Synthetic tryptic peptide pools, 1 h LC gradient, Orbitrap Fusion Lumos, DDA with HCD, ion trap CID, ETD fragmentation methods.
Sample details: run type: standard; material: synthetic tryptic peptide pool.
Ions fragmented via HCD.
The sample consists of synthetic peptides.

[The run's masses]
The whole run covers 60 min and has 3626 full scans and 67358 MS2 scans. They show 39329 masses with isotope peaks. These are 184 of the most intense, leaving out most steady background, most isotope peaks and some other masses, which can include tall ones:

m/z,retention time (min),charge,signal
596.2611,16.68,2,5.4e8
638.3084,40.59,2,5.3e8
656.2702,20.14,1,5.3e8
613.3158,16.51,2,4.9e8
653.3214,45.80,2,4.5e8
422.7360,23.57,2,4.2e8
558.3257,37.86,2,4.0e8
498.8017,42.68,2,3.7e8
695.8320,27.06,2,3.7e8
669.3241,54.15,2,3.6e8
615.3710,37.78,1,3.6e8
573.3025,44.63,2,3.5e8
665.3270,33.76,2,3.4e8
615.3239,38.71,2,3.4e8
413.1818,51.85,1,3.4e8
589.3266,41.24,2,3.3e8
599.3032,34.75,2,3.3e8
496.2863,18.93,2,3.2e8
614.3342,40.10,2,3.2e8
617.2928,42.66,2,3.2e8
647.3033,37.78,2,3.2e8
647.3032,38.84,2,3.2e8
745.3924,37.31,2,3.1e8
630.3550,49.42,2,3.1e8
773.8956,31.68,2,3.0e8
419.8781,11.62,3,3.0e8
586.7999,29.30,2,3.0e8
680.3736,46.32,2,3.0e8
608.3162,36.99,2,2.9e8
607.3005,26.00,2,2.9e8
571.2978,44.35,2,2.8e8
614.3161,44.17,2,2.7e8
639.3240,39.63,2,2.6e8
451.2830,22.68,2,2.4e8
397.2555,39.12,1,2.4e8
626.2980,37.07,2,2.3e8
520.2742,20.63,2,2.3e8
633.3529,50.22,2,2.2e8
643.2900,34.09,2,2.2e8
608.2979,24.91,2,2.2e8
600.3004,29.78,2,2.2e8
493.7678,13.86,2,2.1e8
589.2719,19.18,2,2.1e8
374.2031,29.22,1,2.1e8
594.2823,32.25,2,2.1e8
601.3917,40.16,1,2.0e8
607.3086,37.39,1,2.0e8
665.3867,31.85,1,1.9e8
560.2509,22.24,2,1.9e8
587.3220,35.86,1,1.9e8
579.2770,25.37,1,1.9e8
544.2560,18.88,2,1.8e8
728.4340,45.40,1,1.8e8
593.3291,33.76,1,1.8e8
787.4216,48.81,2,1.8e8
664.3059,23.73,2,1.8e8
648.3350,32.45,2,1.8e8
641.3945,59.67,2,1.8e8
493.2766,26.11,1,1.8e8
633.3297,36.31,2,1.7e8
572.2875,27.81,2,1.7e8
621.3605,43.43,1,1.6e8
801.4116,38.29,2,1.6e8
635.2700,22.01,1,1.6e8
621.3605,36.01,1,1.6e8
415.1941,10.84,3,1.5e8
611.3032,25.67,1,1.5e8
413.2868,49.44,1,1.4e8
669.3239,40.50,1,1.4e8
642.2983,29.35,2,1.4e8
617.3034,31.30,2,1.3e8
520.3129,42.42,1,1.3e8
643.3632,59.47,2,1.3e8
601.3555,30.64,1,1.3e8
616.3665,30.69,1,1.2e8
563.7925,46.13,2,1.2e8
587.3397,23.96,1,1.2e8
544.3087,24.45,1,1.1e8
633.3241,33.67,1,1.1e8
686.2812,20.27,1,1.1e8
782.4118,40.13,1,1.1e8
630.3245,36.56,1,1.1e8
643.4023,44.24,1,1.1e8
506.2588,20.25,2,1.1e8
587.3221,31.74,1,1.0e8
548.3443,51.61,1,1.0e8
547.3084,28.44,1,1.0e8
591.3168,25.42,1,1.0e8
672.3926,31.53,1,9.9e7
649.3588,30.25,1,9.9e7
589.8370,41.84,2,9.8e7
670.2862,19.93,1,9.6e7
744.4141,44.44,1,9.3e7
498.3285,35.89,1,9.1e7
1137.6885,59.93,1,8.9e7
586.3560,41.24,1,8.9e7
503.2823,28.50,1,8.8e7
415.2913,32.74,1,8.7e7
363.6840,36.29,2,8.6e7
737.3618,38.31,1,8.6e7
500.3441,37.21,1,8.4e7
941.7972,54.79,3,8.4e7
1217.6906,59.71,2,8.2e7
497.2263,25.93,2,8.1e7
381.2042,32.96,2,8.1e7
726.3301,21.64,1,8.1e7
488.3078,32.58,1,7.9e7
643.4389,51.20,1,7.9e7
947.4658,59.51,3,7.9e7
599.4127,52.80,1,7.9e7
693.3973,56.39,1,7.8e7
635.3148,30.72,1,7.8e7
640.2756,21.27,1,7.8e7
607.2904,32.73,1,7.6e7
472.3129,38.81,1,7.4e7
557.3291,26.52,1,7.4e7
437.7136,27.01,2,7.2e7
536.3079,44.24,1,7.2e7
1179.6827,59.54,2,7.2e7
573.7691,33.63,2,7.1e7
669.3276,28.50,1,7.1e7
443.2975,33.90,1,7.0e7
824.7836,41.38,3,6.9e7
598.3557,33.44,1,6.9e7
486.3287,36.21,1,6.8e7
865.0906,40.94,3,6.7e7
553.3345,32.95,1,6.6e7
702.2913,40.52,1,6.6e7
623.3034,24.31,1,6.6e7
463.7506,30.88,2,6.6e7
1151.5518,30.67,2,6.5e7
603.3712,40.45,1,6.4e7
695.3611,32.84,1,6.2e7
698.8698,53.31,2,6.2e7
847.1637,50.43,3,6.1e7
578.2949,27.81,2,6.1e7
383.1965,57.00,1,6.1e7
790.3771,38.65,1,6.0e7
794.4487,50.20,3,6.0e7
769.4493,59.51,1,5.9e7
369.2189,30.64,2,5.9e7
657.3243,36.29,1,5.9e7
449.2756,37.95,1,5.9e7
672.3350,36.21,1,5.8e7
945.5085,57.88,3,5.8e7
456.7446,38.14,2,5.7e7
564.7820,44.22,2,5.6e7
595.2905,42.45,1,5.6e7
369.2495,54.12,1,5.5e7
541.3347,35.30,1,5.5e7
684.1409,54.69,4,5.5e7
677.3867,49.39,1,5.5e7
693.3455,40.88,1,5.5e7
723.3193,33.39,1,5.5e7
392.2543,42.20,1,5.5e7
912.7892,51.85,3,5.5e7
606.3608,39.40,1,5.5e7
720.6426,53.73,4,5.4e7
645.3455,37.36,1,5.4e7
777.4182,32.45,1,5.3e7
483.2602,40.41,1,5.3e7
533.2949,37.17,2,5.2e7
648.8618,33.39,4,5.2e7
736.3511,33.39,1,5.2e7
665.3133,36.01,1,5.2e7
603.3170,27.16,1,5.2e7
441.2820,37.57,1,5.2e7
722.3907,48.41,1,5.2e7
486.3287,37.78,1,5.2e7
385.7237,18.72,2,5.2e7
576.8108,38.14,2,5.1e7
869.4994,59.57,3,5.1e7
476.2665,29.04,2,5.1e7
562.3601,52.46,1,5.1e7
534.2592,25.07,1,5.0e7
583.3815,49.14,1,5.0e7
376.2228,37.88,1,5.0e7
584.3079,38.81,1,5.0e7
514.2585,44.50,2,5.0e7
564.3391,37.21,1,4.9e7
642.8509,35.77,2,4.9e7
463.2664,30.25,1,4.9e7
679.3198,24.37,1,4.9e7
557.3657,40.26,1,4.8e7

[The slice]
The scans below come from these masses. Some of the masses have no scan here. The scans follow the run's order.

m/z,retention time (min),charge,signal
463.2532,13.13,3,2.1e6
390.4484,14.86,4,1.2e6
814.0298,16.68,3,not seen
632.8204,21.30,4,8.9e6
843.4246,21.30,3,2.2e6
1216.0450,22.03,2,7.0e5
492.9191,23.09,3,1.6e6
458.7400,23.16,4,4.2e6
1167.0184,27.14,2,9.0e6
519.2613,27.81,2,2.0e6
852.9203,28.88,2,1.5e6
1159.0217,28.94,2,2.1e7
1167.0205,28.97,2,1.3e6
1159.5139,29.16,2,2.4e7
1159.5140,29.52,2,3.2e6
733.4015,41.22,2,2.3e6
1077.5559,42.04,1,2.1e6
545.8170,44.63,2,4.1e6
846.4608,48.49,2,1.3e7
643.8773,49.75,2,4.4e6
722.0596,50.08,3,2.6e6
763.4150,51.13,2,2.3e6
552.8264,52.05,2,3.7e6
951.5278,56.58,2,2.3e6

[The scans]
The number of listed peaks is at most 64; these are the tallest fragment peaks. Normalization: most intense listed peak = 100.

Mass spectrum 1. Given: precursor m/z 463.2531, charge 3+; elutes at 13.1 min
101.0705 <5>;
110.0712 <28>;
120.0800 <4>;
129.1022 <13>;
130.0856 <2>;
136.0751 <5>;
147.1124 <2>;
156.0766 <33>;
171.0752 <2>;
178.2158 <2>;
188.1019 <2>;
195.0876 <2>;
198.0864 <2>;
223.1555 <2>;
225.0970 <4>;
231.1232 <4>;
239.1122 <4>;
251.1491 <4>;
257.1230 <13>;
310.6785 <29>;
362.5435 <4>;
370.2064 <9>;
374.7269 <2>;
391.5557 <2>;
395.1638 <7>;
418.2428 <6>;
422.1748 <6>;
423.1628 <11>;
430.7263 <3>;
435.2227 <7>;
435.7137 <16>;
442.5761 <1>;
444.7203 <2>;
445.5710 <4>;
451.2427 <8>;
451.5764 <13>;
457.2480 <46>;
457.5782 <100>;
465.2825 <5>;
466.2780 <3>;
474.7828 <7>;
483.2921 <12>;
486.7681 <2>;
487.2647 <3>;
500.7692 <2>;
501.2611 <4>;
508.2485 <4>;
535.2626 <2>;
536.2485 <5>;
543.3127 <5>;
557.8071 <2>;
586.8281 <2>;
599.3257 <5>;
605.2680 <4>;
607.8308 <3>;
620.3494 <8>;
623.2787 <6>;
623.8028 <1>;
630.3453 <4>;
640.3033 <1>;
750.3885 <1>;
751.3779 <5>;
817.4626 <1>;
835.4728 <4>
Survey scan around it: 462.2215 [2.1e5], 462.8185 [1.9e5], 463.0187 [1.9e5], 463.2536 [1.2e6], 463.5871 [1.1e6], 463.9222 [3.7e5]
ID: QSSHLSKHLLTH
Certainty: very high
Close rivals: none
Peaks accounted for: y1 156.0766, y2 257.1230, y3 370.2064, y4 483.2921, y5 620.3494, y5++ 310.6785, y6++ 374.7269, y7 835.4728, y7++ 418.2428, y8++ 474.7828, y9++ 543.3127, y9+++ 362.5435, y10++ 586.8281, y10+++ 391.5557, y11++ 630.3453, b6 640.3033, y2-H2O 239.1122, y4-H2O 465.2825, y7-H2O 817.4626, b2-H2O 198.0864, b4-H2O 422.1748, b4-NH3 423.1628, b5-H2O 535.2626, b5-NH3 536.2485, b6-NH3 623.2787, b7-H2O 750.3885, b7-NH3 751.3779, b8-NH3++ 444.7203, b9-H2O++ 500.7692, b9-NH3++ 501.2611, b10-NH3++ 557.8071, b11-H2O++ 607.8308, a1 101.0705, a2 188.1019, prec-H2O+++ 457.2480, prec-NH3+++ 457.5782, internal HL-CO 223.1555, internal SH 225.0970, internal HL 251.1491, internal HLSK 466.2780, H immonium 110.0712

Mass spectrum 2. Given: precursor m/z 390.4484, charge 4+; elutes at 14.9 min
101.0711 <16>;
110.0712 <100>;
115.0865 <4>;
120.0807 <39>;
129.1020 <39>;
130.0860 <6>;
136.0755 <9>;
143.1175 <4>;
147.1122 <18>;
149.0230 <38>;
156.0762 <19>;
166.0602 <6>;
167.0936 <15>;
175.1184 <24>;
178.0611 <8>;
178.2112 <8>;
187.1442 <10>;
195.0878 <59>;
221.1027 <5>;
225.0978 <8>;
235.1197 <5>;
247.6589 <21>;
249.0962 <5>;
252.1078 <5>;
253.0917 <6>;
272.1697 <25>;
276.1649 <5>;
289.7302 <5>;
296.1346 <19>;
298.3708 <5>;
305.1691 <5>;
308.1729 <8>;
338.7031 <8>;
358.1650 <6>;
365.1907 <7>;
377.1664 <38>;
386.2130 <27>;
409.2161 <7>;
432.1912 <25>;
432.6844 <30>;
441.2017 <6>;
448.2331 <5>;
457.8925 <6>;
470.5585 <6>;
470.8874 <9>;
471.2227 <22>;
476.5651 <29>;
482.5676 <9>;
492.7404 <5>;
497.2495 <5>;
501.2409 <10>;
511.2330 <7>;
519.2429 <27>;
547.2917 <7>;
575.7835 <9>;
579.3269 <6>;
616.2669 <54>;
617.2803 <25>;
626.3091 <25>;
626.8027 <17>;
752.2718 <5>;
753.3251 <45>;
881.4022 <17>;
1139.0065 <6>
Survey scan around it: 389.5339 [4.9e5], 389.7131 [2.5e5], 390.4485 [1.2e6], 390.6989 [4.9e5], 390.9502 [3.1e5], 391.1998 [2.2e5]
ID: LGHTLGVQHDDNPR
Certainty: very high
Close rivals: none
Peaks accounted for: y1 175.1184, y2 272.1697, y3 386.2130, y4 501.2409, y5 616.2669, y6 753.3251, y6++ 377.1664, y7 881.4022, y7++ 441.2017, y9++ 519.2429, y10++ 575.7835, y11++ 626.3091, y13+++ 482.5676, b3 308.1729, b4 409.2161, b6 579.3269, y7-H2O++ 432.1912, y7-NH3++ 432.6844, a2 143.1175, internal GH-CO 167.0936, internal GH 195.0878, internal HD-CO 225.0978, internal HD 253.0917, internal GHT 296.1346, internal VQH 365.1907, Q immonium 101.0711, H immonium 110.0712, y5 isotope 617.2803, y11++ isotope 626.8027

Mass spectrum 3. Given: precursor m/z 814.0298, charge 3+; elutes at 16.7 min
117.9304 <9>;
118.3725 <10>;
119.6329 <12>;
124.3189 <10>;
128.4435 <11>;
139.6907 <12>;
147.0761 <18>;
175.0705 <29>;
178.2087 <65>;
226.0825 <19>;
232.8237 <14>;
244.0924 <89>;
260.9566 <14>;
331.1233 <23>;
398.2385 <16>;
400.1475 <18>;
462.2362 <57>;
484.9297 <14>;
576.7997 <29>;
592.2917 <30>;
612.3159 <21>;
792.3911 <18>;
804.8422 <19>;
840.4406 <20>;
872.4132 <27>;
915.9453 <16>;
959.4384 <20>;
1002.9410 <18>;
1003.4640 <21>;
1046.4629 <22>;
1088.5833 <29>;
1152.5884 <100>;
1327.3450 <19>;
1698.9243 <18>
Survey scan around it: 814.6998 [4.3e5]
ID: SSSSSSSSC(cam)SSSVAPSQHLQPM(ox)AK
Certainty: high
Close rivals: none
Peaks accounted for: y4 462.2362, y7 840.4406, y10 1152.5884, y10++ 576.7997, y11++ 612.3159, y15++ 792.3911, y16++ 872.4132, y17++ 915.9453, y18++ 959.4384, y19++ 1002.9410, y20++ 1046.4629, b2 175.0705, y4-CH4SO 398.2385, y10-CH4SO 1088.5833, b3-H2O 244.0924, b4-H2O 331.1233, a2 147.0761

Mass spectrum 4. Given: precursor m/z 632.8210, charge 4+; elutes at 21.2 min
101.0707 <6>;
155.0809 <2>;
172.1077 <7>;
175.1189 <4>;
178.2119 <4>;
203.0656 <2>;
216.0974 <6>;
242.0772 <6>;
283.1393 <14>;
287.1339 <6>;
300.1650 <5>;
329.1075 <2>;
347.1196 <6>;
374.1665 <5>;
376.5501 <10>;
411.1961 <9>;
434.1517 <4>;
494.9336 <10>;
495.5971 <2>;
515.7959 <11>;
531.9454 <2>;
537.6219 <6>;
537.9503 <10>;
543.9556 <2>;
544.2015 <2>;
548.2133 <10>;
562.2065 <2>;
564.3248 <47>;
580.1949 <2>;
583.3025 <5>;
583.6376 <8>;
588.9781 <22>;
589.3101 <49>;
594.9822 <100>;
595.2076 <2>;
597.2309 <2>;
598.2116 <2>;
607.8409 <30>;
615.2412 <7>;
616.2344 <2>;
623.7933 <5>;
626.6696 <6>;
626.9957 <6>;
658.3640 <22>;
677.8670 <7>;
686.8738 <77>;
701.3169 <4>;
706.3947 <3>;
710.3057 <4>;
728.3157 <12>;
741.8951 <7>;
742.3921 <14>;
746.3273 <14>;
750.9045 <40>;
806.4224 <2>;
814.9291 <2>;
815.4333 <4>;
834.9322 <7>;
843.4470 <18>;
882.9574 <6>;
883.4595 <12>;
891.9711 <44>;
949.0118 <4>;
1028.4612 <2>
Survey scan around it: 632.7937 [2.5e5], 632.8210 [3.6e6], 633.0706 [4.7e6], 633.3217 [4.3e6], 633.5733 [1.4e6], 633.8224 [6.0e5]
ID: GSDSSQALPGQQGTSPPARPHSPLR
Certainty: very high
Close rivals: none
Peaks accounted for: y1 175.1189, y6 706.3947, y9++ 515.7959, y10++ 564.3248, y10+++ 376.5501, y11++ 607.8409, y12++ 658.3640, y13++ 686.8738, y14++ 750.9045, y15++ 814.9291, y16++ 843.4470, y17++ 891.9711, y17+++ 594.9822, b4 347.1196, b5 434.1517, b6 562.2065, b8 746.3273, b11 1028.4612, y13-H2O++ 677.8670, y14-H2O++ 741.8951, y14-NH3++ 742.3921, y15-NH3++ 806.4224, y16-NH3++ 834.9322, y17-H2O++ 882.9574, y17-NH3++ 883.4595, b3-H2O 242.0772, b4-H2O 329.1075, b6-H2O 544.2015, b7-H2O 615.2412, b8-H2O 728.3157, internal PG 155.0809, internal SD 203.0656, internal SQ 216.0974, internal PGQ 283.1393, internal SQA 287.1339, internal SSQA 374.1665, internal PGQQ 411.1961, Q immonium 101.0707, b7-H2O isotope 616.2344, y15++ isotope 815.4333

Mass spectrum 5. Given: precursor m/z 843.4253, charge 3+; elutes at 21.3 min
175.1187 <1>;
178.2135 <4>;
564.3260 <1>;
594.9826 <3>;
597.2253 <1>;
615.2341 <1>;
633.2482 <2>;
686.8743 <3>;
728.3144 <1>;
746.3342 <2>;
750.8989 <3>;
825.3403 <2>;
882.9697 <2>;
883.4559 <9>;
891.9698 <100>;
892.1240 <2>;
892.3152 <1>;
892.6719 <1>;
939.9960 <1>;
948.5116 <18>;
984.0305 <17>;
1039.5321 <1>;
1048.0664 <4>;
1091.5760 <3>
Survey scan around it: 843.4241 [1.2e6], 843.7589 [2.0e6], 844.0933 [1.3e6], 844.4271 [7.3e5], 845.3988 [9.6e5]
The same neutral mass as scan 4, in a different charge state and at about the same time. Shared peaks include scan 4's b8, y1, y10++, y13++, y14++ and y17++.
ID: GSDSSQALPGQQGTSPPARPHSPLR
Certainty: high
Close rivals: none
Peaks accounted for: y1 175.1187, y10++ 564.3260, y13++ 686.8743, y14++ 750.8989, y17++ 891.9698, y18++ 948.5116, y19++ 984.0305, y20++ 1048.0664, y21++ 1091.5760, b7 633.2482, b8 746.3342, y17-H2O++ 882.9697, y17-NH3++ 883.4559, y18-NH3++ 939.9960, b7-H2O 615.2341, b8-H2O 728.3144

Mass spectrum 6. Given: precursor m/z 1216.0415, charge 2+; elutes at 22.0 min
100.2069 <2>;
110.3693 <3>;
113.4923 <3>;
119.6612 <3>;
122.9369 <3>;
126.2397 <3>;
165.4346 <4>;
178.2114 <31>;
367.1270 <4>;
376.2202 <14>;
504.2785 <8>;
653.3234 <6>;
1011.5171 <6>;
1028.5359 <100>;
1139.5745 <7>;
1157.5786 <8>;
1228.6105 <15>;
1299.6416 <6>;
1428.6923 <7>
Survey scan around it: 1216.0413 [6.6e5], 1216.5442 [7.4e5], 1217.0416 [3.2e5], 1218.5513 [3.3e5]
ID: DGQTADGQTEEAAEPGEQLQTQK
Certainty: high
Close rivals: none
Peaks accounted for: y3 376.2202, y4 504.2785, y9 1028.5359, y10 1157.5786, y11 1228.6105, y12 1299.6416, y13 1428.6923, y9-NH3 1011.5171, y10-H2O 1139.5745, internal PGEQLQ 653.3234

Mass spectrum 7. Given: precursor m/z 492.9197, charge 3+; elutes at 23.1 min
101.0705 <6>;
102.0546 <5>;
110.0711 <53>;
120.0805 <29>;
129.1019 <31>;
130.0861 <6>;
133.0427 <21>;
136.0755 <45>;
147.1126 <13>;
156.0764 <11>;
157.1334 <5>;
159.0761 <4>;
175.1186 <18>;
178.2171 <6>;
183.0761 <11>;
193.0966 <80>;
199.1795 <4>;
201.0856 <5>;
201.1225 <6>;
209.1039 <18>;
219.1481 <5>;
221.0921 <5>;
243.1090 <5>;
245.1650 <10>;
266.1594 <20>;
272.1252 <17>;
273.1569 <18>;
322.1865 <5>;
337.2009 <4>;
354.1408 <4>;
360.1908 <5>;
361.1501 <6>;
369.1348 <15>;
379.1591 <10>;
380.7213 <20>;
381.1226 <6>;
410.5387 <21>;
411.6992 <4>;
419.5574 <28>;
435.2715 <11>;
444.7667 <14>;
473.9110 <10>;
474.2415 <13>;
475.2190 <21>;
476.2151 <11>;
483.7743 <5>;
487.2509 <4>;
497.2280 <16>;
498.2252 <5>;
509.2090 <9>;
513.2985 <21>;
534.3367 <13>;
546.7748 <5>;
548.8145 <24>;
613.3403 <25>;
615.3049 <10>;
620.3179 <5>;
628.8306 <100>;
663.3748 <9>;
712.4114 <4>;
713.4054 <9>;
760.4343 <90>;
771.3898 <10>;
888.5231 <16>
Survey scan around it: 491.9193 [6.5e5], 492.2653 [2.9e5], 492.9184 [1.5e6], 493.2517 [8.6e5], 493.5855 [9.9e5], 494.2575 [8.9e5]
ID: GYC(cam)AHKPEVIFR
Certainty: very high
Close rivals: none
Peaks accounted for: y1 175.1186, y2 322.1865, y3 435.2715, y4 534.3367, y5 663.3748, y6 760.4343, y6++ 380.7213, y7 888.5231, y7++ 444.7667, y8++ 513.2985, y9++ 548.8145, y10++ 628.8306, y10+++ 419.5574, y11+++ 473.9110, b2 221.0921, b3 381.1226, y10-NH3++ 620.3179, a2 193.0966, internal AH 209.1039, internal HK 266.1594, internal AHK 337.2009, internal C(cam)AH 369.1348, internal C(cam)AHK 497.2280, E immonium 102.0546, H immonium 110.0711, F immonium 120.0805, C(cam) immonium 133.0427, Y immonium 136.0755, y11+++ isotope 474.2415, internal C(cam)AHK isotope 498.2252

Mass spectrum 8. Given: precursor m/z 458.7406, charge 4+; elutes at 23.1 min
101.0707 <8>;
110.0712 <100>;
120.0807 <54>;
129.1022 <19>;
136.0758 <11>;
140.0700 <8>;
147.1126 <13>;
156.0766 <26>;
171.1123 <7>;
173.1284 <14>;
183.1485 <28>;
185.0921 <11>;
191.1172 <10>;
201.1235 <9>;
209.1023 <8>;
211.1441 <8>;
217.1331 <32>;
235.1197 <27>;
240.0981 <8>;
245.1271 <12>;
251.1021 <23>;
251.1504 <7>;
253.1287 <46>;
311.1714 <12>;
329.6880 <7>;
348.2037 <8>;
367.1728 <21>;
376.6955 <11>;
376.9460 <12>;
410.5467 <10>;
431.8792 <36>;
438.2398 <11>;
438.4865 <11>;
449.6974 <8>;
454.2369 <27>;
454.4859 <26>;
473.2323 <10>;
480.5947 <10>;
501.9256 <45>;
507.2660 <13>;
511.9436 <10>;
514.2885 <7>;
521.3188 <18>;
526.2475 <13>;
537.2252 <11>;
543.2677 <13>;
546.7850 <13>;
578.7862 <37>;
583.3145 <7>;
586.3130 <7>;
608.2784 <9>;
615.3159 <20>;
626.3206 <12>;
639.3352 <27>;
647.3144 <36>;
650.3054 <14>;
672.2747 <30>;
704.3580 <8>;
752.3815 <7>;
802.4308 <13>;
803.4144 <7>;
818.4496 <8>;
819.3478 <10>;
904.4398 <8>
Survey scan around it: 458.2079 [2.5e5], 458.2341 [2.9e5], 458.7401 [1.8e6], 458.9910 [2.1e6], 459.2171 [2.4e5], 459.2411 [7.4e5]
ID: QTVPIHAANLHIM(ox)HPH
Certainty: very high
Close rivals: none
Peaks accounted for: y1 156.0766, y2 253.1287, y4 537.2252, y5 650.3054, y9++ 543.2677, y10++ 578.7862, y11++ 647.3144, y11+++ 431.8792, y13++ 752.3815, y13+++ 501.9256, y13++++ 376.6955, b8 818.4496, y2-H2O 235.1197, y5-CH4SO 586.3130, y10-CH4SO++ 546.7850, y11-CH4SO++ 615.3159, b3-H2O 311.1714, b6-H2O++ 329.6880, b10-H2O++ 514.2885, a1 101.0707, prec-H2O++++ 454.2369, prec-NH3++++ 454.4859, internal TV-CO 173.1284, internal PI-CO 183.1485, internal TV 201.1235, internal HA 209.1023, internal PI 211.1441, internal IH 251.1504, internal PIH 348.2037, H immonium 110.0712, y13++++ isotope 376.9460

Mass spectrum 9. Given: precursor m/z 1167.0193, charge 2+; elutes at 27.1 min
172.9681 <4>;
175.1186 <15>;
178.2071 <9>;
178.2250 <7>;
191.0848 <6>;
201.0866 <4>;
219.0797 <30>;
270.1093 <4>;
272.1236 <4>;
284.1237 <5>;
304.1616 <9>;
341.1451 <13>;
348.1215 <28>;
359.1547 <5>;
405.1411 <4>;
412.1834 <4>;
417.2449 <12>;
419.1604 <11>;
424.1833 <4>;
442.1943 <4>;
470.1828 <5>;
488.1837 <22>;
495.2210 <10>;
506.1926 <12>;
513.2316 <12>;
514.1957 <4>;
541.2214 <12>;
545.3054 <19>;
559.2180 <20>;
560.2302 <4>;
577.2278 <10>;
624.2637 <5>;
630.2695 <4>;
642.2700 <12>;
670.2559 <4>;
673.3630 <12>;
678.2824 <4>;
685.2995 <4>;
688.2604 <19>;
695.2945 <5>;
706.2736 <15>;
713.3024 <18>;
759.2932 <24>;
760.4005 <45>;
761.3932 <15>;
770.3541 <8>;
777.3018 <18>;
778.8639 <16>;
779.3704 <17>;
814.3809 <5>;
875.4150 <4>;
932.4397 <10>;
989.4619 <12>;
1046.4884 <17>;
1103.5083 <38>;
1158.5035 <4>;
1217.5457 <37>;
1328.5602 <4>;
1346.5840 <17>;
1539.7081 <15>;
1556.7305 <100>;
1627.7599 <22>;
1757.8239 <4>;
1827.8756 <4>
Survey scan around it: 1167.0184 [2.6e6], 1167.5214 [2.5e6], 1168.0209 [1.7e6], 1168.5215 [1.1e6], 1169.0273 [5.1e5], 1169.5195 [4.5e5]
ID: M(ox)AEGTAEAPLENGGGGDSGAGALER
Certainty: very high
Close rivals: none
Peaks accounted for: y1 175.1186, y2 304.1616, y3 417.2449, y5 545.3054, y7 673.3630, y8 760.4005, y9 875.4150, y10 932.4397, y11 989.4619, y12 1046.4884, y13 1103.5083, y14 1217.5457, y15 1346.5840, y17 1556.7305, y17++ 778.8639, y18 1627.7599, y18++ 814.3809, b2 219.0797, b3 348.1215, b4 405.1411, b5 506.1926, b6 577.2278, b7 706.2736, b8 777.3018, y15-H2O 1328.5602, y17-NH3 1539.7081, y17-NH3++ 770.3541, b3-CH4SO 284.1237, b4-CH4SO 341.1451, b5-CH4SO 442.1943, b5-H2O 488.1837, b6-CH4SO 513.2316, b6-H2O 559.2180, b7-CH4SO 642.2700, b7-H2O 688.2604, b8-CH4SO 713.3024, b8-H2O 759.2932, a2 191.0848, a7 678.2824, prec-NH3++ 1158.5035, internal AE 201.0866, internal AEA 272.1236, internal AEGT 359.1547, b6-H2O isotope 560.2302, y8 isotope 761.3932, y17++ isotope 779.3704

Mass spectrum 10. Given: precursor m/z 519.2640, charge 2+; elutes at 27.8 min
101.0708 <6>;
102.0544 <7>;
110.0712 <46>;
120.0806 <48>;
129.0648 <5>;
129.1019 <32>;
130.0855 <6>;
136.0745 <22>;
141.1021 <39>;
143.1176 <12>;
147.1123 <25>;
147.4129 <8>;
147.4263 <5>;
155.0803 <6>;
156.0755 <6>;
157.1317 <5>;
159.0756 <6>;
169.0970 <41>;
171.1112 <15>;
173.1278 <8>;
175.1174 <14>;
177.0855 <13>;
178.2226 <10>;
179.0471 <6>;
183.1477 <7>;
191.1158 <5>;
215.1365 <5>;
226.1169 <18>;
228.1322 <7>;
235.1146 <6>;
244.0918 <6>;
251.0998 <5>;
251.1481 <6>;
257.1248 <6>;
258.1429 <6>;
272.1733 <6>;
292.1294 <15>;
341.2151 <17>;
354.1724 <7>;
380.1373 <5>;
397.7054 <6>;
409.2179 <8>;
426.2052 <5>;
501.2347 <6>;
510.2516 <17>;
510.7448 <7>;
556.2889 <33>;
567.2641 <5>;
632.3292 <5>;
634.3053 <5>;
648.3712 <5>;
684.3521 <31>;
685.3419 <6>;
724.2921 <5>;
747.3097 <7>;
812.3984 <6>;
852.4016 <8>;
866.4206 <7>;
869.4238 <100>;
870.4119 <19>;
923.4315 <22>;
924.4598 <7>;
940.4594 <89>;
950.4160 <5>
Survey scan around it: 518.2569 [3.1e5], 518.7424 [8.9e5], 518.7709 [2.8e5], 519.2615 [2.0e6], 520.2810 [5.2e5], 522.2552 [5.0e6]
ID: PAGQQFSFR
Certainty: very high
Close rivals: none
Peaks accounted for: y1 175.1174, y3 409.2179, y4 556.2889, y5 684.3521, y6 812.3984, y7 869.4238, y8 940.4594, b2 169.0970, b3 226.1169, b4 354.1724, y6-H2O++ 397.7054, y7-NH3 852.4016, y7-H2O++ 426.2052, y8-NH3 923.4315, a2 141.1021, prec-H2O++ 510.2516, prec-NH3++ 510.7448, internal AG 129.0648, internal QQ 257.1248, Q immonium 101.0708, F immonium 120.0806

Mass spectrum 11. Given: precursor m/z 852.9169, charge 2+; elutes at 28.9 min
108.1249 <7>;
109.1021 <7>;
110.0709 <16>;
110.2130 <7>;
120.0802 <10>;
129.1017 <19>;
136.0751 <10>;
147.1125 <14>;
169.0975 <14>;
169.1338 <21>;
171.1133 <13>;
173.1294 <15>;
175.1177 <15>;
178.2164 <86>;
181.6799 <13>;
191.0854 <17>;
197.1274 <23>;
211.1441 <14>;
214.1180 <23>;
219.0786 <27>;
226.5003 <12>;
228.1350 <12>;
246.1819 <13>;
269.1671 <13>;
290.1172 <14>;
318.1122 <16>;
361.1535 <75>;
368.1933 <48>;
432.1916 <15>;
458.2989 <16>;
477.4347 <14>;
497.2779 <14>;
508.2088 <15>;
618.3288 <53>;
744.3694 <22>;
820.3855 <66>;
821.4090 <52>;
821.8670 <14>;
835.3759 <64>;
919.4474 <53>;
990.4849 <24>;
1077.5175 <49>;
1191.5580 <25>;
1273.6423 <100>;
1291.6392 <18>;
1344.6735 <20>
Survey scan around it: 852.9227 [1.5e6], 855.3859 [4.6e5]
ID: M(ox)APVVNSAVSDC(cam)PTLK
Certainty: very high
Close rivals: none
Peaks accounted for: y1 147.1125, y4 458.2989, y5 618.3288, y7 820.3855, y8 919.4474, y9 990.4849, y10 1077.5175, y11 1191.5580, b2 219.0786, y1-H2O 129.1017, a2 191.0854

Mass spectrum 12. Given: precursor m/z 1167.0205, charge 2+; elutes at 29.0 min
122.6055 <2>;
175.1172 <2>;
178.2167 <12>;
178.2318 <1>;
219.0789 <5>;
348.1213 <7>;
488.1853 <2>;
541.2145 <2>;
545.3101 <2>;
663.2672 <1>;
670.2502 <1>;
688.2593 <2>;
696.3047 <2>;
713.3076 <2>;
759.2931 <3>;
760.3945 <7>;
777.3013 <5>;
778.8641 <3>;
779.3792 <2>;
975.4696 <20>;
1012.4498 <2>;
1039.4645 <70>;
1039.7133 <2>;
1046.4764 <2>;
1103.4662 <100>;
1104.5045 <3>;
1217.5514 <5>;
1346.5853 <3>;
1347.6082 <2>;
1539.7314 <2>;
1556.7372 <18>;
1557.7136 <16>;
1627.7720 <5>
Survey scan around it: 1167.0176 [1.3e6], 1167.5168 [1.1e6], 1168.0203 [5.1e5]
Same precursor as scan 9, but 2 min later. Shared peaks include scan 9's y5, y8, y12, y14, y15, y17, y17++ and y18.
ID: M(ox)AEGTAEAPLENGGGGDSGAGALER
Certainty: high
Close rivals: none
Peaks accounted for: y1 175.1172, y5 545.3101, y8 760.3945, y12 1046.4764, y14 1217.5514, y15 1346.5853, y17 1556.7372, y17++ 778.8641, y18 1627.7720, b2 219.0789, b3 348.1213, b8 777.3013, y17-NH3 1539.7314, b5-H2O 488.1853, b7-H2O 688.2593, b8-CH4SO 713.3076, b8-H2O 759.2931, y17++ isotope 779.3792, y15 isotope 1347.6082

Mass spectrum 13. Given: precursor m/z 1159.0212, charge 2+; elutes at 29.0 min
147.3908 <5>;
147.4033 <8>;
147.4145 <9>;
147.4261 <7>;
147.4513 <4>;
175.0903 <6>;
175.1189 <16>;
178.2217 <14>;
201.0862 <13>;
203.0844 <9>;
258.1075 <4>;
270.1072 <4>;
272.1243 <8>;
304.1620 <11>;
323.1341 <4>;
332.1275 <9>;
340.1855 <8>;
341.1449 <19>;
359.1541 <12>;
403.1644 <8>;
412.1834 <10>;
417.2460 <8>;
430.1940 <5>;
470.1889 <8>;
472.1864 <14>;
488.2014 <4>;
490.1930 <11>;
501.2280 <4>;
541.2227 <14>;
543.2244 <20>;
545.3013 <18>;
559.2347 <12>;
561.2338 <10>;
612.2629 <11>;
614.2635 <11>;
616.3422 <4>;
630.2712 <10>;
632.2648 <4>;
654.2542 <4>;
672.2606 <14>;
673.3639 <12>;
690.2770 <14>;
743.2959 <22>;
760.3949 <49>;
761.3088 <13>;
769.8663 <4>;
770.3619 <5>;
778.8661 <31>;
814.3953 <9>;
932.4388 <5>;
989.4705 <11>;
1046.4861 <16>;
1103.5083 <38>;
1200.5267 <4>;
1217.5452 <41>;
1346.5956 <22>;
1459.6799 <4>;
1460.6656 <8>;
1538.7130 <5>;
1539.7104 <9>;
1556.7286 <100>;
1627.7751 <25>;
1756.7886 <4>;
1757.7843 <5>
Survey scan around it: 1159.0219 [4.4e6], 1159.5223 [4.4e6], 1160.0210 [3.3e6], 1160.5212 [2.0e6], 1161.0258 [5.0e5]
Compared with scan 9, this peptide measures about 16.00 Da lighter. Shared peaks include scan 9's y12, y13, y14, y15, y17, y17++, y18 and y18++. Moved by the same mass: that scan's b2 to 203.0844, b3 to 332.1275, b5 to 490.1930, b6 to 561.2338, b7 to 690.2770.
ID: MAEGTAEAPLENGGGGDSGAGALER
Certainty: very high
Close rivals: none
Peaks accounted for: y1 175.1189, y2 304.1620, y3 417.2460, y5 545.3013, y6 616.3422, y7 673.3639, y8 760.3949, y10 932.4388, y11 989.4705, y12 1046.4861, y13 1103.5083, y14 1217.5452, y15 1346.5956, y16 1459.6799, y17 1556.7286, y17++ 778.8661, y18 1627.7751, y18++ 814.3953, b2 203.0844, b3 332.1275, b5 490.1930, b6 561.2338, b7 690.2770, b8 761.3088, y14-NH3 1200.5267, y17-H2O 1538.7130, y17-NH3 1539.7104, y17-H2O++ 769.8663, y17-NH3++ 770.3619, b5-H2O 472.1864, b6-H2O 543.2244, b7-H2O 672.2606, b8-H2O 743.2959, a2 175.0903, internal AE 201.0862, internal AEG 258.1075, internal AEA 272.1243, internal PLE 340.1855, internal AEGT 359.1541

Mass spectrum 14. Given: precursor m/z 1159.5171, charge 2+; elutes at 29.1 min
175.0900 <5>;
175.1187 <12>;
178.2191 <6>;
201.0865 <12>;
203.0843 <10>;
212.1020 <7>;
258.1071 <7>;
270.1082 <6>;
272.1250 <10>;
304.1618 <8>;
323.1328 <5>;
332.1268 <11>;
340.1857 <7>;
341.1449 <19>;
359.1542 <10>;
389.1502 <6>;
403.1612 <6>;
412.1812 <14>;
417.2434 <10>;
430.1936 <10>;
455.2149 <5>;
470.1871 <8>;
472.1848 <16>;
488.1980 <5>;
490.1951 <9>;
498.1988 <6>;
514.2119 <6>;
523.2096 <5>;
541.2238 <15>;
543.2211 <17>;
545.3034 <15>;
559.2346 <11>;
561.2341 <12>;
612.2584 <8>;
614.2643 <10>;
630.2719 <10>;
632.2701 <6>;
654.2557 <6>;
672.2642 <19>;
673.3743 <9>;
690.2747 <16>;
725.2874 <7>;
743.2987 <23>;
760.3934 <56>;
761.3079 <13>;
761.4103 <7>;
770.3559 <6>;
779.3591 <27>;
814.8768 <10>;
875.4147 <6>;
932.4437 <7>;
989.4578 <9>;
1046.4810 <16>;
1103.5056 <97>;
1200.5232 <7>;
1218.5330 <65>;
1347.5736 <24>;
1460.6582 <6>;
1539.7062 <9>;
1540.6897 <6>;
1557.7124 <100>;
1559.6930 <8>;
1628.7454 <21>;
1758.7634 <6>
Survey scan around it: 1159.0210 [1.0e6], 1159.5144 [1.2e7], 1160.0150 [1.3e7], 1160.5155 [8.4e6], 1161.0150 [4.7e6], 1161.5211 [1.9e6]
Against scan 13, the neutral mass is about 0.99 Da heavier. The peaks in common include that scan's y2, y3, y5, y8, y10, y11, y12 and y13. Moved by the same mass, divided by the ion's charge: that scan's y14 to 1218.5330, y15 to 1347.5736, y16 to 1460.6582, y17 to 1557.7124, y17++ to 779.3591.
ID: MAEGTAEAPLEN(deam)GGGGDSGAGALER
Certainty: very high
Close rivals: none
Peaks accounted for: y1 175.1187, y2 304.1618, y3 417.2434, y5 545.3034, y8 760.3934, y9 875.4147, y10 932.4437, y11 989.4578, y12 1046.4810, y13 1103.5056, y14 1218.5330, y15 1347.5736, y16 1460.6582, y17 1557.7124, y17++ 779.3591, y18 1628.7454, y18++ 814.8768, b2 203.0843, b3 332.1268, b4 389.1502, b5 490.1951, b6 561.2341, b7 690.2747, b8 761.3079, y14-H2O 1200.5232, y17-H2O 1539.7062, y17-NH3 1540.6897, y17-H2O++ 770.3559, b5-H2O 472.1848, b6-H2O 543.2211, b7-H2O 672.2642, b8-H2O 743.2987, a2 175.0900, internal AE 201.0865, internal AEG 258.1071, internal AEA 272.1250, internal PLE 340.1857, internal AEGT 359.1542, internal PLEN(deam) 455.2149

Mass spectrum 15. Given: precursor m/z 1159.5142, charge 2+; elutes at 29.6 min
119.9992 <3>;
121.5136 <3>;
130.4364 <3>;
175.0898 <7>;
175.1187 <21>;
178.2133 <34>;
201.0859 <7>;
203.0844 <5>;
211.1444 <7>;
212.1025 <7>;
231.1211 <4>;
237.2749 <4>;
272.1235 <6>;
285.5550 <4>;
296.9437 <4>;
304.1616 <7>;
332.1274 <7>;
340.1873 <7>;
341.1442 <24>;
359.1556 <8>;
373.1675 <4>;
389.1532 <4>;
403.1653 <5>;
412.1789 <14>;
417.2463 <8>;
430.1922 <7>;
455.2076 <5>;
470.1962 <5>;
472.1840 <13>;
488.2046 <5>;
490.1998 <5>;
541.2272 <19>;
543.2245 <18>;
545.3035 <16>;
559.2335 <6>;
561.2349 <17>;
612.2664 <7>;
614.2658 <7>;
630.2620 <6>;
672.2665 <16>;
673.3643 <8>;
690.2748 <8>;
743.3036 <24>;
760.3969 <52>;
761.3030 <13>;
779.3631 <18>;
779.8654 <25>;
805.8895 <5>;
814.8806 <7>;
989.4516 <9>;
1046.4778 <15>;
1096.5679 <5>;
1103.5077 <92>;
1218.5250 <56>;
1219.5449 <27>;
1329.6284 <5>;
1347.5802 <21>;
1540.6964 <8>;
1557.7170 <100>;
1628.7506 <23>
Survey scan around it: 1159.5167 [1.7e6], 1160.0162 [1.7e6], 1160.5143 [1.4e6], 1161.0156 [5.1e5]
Same precursor as scan 14 and at about the same time. Shared peaks include that scan's y12, y13, y14, y15, y17, y17++, y18 and y18++.
ID: MAEGTAEAPLEN(deam)GGGGDSGAGALER
Certainty: very high
Close rivals: none
Peaks accounted for: y1 175.1187, y2 304.1616, y3 417.2463, y5 545.3035, y7 673.3643, y8 760.3969, y11 989.4516, y12 1046.4778, y13 1103.5077, y14 1218.5250, y15 1347.5802, y17 1557.7170, y17++ 779.3631, y18 1628.7506, y18++ 814.8806, b2 203.0844, b3 332.1274, b4 389.1532, b5 490.1998, b6 561.2349, b7 690.2748, b8 761.3030, y17-NH3 1540.6964, b5-H2O 472.1840, b6-H2O 543.2245, b7-H2O 672.2665, b8-H2O 743.3036, a2 175.0898, internal AE 201.0859, internal PL 211.1444, internal AEA 272.1235, internal PLE 340.1873, internal AEGT 359.1556, internal TAEA 373.1675, internal PLEN(deam) 455.2076, y17++ isotope 779.8654, y14 isotope 1219.5449

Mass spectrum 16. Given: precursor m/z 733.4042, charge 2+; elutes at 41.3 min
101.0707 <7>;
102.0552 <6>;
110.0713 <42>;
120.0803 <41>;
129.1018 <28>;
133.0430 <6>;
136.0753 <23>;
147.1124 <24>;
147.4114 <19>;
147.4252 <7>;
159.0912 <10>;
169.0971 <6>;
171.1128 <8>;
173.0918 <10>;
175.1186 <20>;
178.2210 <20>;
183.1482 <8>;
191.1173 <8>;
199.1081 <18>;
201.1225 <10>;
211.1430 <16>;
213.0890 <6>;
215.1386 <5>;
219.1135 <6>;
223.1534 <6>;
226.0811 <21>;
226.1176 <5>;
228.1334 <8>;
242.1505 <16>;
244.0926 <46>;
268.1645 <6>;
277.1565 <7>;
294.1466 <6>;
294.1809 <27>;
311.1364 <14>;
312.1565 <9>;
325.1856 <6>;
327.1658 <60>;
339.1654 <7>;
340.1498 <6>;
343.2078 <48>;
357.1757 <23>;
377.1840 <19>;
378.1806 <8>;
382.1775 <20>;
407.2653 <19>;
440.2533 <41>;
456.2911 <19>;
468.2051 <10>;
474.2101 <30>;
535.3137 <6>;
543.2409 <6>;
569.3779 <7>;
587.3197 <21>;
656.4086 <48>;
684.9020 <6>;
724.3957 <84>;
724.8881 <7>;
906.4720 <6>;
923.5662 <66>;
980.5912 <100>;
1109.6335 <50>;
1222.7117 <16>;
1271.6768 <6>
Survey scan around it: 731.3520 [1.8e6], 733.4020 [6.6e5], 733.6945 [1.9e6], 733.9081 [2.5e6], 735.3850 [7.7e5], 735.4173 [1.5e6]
ID: QDIEGPGLSILPAR
Certainty: very high
Close rivals: none
Peaks accounted for: y1 175.1186, y3 343.2078, y4 456.2911, y5 569.3779, y6 656.4086, y9 923.5662, y10 980.5912, y11 1109.6335, y12 1222.7117, b2 244.0926, b3 357.1757, b5 543.2409, b2-H2O 226.0811, b3-H2O 339.1654, b3-NH3 340.1498, b4-H2O 468.2051, a1 101.0707, prec-H2O++ 724.3957, prec-NH3++ 724.8881, internal PA 169.0971, internal GL 171.1128, internal LP-CO 183.1482, internal LS 201.1225, internal LP 211.1430, internal PGL 268.1645, internal GPGL 325.1856, E immonium 102.0552

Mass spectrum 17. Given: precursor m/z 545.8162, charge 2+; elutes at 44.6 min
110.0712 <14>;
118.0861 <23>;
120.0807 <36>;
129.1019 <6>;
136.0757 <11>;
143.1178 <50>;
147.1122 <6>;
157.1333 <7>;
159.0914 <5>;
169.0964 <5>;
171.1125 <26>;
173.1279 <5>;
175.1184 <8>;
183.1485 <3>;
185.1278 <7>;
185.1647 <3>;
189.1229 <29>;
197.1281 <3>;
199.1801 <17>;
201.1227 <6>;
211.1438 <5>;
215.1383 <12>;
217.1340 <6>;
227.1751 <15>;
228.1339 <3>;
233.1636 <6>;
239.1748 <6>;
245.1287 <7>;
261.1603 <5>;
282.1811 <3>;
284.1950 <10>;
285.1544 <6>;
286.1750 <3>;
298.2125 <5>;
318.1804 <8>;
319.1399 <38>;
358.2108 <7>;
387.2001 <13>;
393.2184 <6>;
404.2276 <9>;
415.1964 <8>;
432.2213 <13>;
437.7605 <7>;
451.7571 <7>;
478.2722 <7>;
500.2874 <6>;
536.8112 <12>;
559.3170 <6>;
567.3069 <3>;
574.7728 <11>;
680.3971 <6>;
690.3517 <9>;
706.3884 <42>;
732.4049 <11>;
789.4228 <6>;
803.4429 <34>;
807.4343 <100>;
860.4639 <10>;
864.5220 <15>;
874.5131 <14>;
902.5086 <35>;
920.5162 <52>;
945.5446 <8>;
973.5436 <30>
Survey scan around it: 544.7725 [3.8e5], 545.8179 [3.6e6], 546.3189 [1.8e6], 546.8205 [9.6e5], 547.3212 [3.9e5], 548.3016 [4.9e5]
ID: GLLTFRDVAV
Certainty: very high
Close rivals: none
Peaks accounted for: y1 118.0861, y2 189.1229, y5 559.3170, y6 706.3884, y7 807.4343, y8 920.5162, b2 171.1125, b3 284.1950, b7 803.4429, b8 902.5086, b8++ 451.7571, b9 973.5436, y7-H2O 789.4228, b7-H2O++ 393.2184, b9-H2O++ 478.2722, a2 143.1178, a8 874.5131, a9 945.5446, prec-H2O++ 536.8112, internal LT-H2O 197.1281, internal LL-CO 199.1801, internal LT 215.1383, internal LL 227.1751, F immonium 120.0807

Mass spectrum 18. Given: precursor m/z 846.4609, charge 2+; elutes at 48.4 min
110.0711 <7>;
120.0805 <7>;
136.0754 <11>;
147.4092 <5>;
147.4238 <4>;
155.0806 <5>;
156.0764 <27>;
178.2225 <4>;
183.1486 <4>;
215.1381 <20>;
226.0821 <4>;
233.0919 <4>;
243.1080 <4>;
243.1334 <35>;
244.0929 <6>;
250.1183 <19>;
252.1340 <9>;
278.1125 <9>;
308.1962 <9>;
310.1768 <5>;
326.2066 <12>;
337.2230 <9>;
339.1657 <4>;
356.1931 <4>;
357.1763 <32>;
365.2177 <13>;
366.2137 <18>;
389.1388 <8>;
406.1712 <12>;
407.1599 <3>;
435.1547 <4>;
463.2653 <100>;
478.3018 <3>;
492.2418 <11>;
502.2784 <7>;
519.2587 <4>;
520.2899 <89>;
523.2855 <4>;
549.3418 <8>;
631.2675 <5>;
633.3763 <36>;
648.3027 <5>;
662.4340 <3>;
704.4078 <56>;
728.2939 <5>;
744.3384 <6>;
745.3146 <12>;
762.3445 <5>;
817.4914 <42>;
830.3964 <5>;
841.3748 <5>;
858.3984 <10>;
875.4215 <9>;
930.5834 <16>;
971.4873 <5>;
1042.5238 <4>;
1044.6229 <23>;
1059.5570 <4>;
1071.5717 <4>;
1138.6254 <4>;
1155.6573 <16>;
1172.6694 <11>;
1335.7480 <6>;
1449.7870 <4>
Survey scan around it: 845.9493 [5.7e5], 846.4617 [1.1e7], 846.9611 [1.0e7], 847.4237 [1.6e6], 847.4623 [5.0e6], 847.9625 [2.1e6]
ID: LENYQNLLALGPPLH
Certainty: very high
Close rivals: none
Peaks accounted for: y1 156.0764, y3 366.2137, y4 463.2653, y5 520.2899, y6 633.3763, y7 704.4078, y8 817.4914, y9 930.5834, y10 1044.6229, y12 1335.7480, y13 1449.7870, b2 243.1334, b3 357.1763, b5 648.3027, b6 762.3445, b7 875.4215, b9 1059.5570, y11-NH3 1155.6573, b3-H2O 339.1657, b5-NH3 631.2675, b6-H2O 744.3384, b6-NH3 745.3146, b7-NH3 858.3984, b8-NH3 971.4873, b9-NH3 1042.5238, a2 215.1381, internal GP 155.0806, internal EN-H2O 226.0821, internal QN 243.1080, internal EN 244.0929, internal NY-CO 250.1183, internal GPP 252.1340, internal NY 278.1125, internal PPL 308.1962, internal QNL 356.1931, internal LGPP 365.2177, internal NYQ 406.1712, internal ENY 407.1599, internal YQNL 519.2587, H immonium 110.0711, Y immonium 136.0754

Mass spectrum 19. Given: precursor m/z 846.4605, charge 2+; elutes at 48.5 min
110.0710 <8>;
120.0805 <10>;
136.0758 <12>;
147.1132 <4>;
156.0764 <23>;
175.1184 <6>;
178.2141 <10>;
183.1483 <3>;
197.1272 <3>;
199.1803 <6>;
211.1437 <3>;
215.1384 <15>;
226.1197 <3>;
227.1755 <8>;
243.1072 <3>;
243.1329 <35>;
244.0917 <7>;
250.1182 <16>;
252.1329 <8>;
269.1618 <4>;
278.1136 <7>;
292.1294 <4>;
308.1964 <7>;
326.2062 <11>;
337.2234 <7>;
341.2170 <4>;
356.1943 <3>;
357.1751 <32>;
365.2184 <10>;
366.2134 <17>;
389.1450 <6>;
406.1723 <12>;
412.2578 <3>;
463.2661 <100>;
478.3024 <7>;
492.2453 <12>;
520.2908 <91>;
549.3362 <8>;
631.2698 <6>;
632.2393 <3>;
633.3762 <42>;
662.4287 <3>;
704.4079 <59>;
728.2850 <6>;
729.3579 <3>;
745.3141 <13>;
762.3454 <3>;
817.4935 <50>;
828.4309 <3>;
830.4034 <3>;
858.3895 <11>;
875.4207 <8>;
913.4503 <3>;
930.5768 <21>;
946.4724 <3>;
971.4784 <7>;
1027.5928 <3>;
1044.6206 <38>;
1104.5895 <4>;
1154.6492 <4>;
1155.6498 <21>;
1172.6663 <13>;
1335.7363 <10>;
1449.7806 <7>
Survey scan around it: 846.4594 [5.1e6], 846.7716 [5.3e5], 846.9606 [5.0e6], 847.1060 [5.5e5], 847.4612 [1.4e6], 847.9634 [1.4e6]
Same precursor as scan 18 and at about the same time. The peaks in common include scan 18's y5, y6, y7, y8, y9, y10, y12 and y13.
ID: LENYQNLLALGPPLH
Certainty: very high
Close rivals: none
Peaks accounted for: y1 156.0764, y2 269.1618, y3 366.2134, y4 463.2661, y5 520.2908, y6 633.3762, y7 704.4079, y8 817.4935, y9 930.5768, y10 1044.6206, y12 1335.7363, y13 1449.7806, b2 243.1329, b3 357.1751, b6 762.3454, b7 875.4207, y10-NH3 1027.5928, b5-NH3 631.2698, b6-NH3 745.3141, b7-NH3 858.3895, b8-NH3 971.4784, a2 215.1384, internal PL-CO 183.1483, internal LL-CO 199.1803, internal PL 211.1437, internal LL 227.1755, internal QN 243.1072, internal EN 244.0917, internal NY-CO 250.1182, internal GPP 252.1329, internal NY 278.1136, internal YQ 292.1294, internal PPL 308.1964, internal NLL 341.2170, internal QNL 356.1943, internal LGPP 365.2184, internal NYQ 406.1723, internal NLLA 412.2578, H immonium 110.0710, Y immonium 136.0758

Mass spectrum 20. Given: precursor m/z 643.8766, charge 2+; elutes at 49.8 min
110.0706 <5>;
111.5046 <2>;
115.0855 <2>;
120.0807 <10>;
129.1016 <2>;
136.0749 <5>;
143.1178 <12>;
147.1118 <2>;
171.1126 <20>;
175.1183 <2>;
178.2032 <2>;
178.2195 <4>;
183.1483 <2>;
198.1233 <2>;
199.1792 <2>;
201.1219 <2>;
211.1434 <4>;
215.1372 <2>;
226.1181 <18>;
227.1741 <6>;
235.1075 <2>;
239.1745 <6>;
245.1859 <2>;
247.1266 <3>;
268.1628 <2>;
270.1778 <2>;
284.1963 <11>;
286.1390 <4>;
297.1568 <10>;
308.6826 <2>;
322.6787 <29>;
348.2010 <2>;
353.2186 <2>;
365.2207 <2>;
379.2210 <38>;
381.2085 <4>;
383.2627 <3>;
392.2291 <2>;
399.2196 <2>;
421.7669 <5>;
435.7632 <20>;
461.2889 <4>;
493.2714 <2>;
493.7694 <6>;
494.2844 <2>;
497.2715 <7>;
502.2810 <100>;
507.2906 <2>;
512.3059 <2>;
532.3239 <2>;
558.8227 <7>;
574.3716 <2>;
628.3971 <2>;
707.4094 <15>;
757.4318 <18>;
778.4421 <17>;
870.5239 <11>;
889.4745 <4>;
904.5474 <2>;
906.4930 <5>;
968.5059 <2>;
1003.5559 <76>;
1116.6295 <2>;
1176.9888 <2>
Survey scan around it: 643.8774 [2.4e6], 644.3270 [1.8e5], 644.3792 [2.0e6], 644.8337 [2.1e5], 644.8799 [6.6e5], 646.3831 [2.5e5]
ID: GIIPQAPLHLLD
Certainty: very high
Close rivals: none
Peaks accounted for: y2 247.1266, y4 497.2715, y6 707.4094, y7 778.4421, y8 906.4930, y9 1003.5559, y9++ 502.2810, y10 1116.6295, y10++ 558.8227, b2 171.1126, b3 284.1963, y8-NH3 889.4745, y9-H2O++ 493.2714, y9-NH3++ 493.7694, b10-NH3++ 512.3059, a2 143.1178, internal IP-CO 183.1483, internal PQ-CO 198.1233, internal II-CO 199.1792, internal IP 211.1434, internal PQ 226.1181, internal II 227.1741, internal PQA 297.1568, internal PLH 348.2010, internal PLHL 461.2889, internal PQAPL 507.2906, internal PLHLL 574.3716, H immonium 110.0706

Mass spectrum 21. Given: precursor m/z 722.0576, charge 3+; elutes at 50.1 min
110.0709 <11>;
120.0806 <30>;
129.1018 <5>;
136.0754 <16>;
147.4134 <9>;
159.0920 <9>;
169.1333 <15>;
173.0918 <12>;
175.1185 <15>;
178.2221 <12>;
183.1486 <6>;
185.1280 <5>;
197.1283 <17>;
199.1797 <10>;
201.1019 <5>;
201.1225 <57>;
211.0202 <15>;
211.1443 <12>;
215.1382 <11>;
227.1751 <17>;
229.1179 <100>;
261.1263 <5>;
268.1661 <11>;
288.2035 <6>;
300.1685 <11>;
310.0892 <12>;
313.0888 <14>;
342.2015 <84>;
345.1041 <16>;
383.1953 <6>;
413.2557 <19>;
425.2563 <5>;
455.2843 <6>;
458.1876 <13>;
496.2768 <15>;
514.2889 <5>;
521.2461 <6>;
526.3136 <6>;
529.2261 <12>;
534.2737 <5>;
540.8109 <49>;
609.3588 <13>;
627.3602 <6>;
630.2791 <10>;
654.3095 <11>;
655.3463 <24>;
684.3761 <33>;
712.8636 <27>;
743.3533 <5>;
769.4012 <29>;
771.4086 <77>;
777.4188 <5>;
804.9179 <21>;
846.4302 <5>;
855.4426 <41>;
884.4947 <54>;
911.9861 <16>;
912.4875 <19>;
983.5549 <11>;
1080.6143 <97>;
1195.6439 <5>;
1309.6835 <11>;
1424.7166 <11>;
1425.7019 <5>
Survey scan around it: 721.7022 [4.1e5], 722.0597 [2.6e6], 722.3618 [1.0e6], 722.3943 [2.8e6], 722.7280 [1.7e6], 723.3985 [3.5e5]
ID: DLLLTALDGGDPVLSGTTHIR
Certainty: very high
Close rivals: none
Peaks accounted for: y1 175.1185, y2 288.2035, y3 425.2563, y4 526.3136, y6 684.3761, y7 771.4086, y8 884.4947, y9 983.5549, y10 1080.6143, y10++ 540.8109, y11 1195.6439, y13 1309.6835, y13++ 655.3463, y14 1424.7166, y14++ 712.8636, y15++ 769.4012, y16++ 804.9179, y17++ 855.4426, y18++ 911.9861, b2 229.1179, b3 342.2015, b4 455.2843, y17-H2O++ 846.4302, b6-H2O 609.3588, a2 201.1225, internal PV-CO 169.1333, internal TA 173.0918, internal AL 185.1280, internal PV 197.1283, internal LL-CO 199.1797, internal LT 215.1382, internal LL 227.1751, internal DGGD 345.1041, H immonium 110.0709, y18++ isotope 912.4875, y14 isotope 1425.7019

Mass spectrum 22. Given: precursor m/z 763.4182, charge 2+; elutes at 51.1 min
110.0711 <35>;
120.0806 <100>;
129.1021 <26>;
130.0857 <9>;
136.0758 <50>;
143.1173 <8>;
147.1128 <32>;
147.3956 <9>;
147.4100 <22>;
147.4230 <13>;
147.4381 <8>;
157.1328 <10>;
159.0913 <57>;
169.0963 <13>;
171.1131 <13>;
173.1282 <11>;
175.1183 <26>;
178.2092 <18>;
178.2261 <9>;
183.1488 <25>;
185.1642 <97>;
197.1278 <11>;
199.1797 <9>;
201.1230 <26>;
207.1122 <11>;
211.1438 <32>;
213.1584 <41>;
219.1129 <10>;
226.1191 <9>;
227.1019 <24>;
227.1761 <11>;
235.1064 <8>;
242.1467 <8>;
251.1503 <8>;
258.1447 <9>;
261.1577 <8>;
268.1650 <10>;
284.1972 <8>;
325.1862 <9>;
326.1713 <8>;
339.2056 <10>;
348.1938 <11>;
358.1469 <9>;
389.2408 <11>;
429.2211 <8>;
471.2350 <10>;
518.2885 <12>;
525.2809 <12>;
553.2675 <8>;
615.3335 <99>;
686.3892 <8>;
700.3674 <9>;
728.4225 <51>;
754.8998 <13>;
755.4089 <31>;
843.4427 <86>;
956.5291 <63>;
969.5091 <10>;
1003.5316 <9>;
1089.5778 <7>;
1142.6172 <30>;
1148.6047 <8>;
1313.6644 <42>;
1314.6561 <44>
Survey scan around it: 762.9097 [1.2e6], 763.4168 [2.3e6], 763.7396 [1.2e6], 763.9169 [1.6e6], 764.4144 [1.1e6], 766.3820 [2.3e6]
ID: LVGNWLDLPELEK
Certainty: very high
Close rivals: none
Peaks accounted for: y1 147.1128, y3 389.2408, y4 518.2885, y5 615.3335, y6 728.4225, y7 843.4427, y8 956.5291, y9 1142.6172, y11 1313.6644, b2 213.1584, y1-H2O 129.1021, y1-NH3 130.0857, y2-H2O 258.1447, b5-NH3 553.2675, a2 185.1642, prec-NH3++ 754.8998, internal LP-CO 183.1488, internal LP 211.1438, internal PE 227.1019, internal DLP 326.1713, internal GNW 358.1469, internal GNWL 471.2350, W immonium 159.0913, y11 isotope 1314.6561

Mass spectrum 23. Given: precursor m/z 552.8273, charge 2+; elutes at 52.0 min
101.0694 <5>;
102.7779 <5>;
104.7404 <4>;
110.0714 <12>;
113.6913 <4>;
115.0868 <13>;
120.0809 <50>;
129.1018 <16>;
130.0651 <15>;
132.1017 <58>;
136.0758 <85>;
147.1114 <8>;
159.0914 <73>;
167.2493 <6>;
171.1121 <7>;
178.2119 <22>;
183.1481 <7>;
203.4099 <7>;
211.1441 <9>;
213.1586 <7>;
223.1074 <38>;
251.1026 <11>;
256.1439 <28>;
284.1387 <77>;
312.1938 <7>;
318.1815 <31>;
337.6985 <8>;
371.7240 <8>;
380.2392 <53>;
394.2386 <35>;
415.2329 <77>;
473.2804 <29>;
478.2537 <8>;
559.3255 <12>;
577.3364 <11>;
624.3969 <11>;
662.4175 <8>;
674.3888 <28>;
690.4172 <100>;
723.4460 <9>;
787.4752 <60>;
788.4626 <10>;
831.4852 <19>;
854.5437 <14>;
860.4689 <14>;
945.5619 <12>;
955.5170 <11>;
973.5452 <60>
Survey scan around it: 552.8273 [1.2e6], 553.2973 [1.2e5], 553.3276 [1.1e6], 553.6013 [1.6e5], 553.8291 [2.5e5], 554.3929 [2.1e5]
ID: YSVKVLPWL
Certainty: very high
Close rivals: none
Peaks accounted for: y1 132.1017, y2 318.1815, y3 415.2329, y7 854.5437, b2 251.1026, b5 577.3364, b6 690.4172, b7 787.4752, b7++ 394.2386, b8 973.5452, b5-H2O 559.3255, a2 223.1074, a6 662.4175, a8 945.5619, internal LP-CO 183.1481, internal LP 211.1441, internal VL 213.1586, internal PW-CO 256.1439, internal PW 284.1387, Y immonium 136.0758, W immonium 159.0914

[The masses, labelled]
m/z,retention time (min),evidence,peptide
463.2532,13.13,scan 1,QSSHLSKHLLTH
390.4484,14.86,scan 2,LGHTLGVQHDDNPR
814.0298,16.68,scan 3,SSSSSSSSC(cam)SSSVAPSQHLQPM(ox)AK
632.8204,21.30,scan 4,GSDSSQALPGQQGTSPPARPHSPLR
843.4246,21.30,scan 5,GSDSSQALPGQQGTSPPARPHSPLR
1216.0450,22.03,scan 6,DGQTADGQTEEAAEPGEQLQTQK
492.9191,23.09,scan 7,GYC(cam)AHKPEVIFR
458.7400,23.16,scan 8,QTVPIHAANLHIM(ox)HPH
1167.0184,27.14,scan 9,M(ox)AEGTAEAPLENGGGGDSGAGALER
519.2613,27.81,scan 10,PAGQQFSFR
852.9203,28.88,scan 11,M(ox)APVVNSAVSDC(cam)PTLK
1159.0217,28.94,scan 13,MAEGTAEAPLENGGGGDSGAGALER
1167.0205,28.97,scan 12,M(ox)AEGTAEAPLENGGGGDSGAGALER
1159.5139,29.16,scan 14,MAEGTAEAPLEN(deam)GGGGDSGAGALER
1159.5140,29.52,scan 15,MAEGTAEAPLEN(deam)GGGGDSGAGALER
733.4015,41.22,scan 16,QDIEGPGLSILPAR
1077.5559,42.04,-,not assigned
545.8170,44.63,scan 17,GLLTFRDVAV
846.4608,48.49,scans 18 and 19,LENYQNLLALGPPLH
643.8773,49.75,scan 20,GIIPQAPLHLLD
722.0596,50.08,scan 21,DLLLTALDGGDPVLSGTTHIR
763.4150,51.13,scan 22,LVGNWLDLPELEK
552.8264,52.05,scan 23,YSVKVLPWL
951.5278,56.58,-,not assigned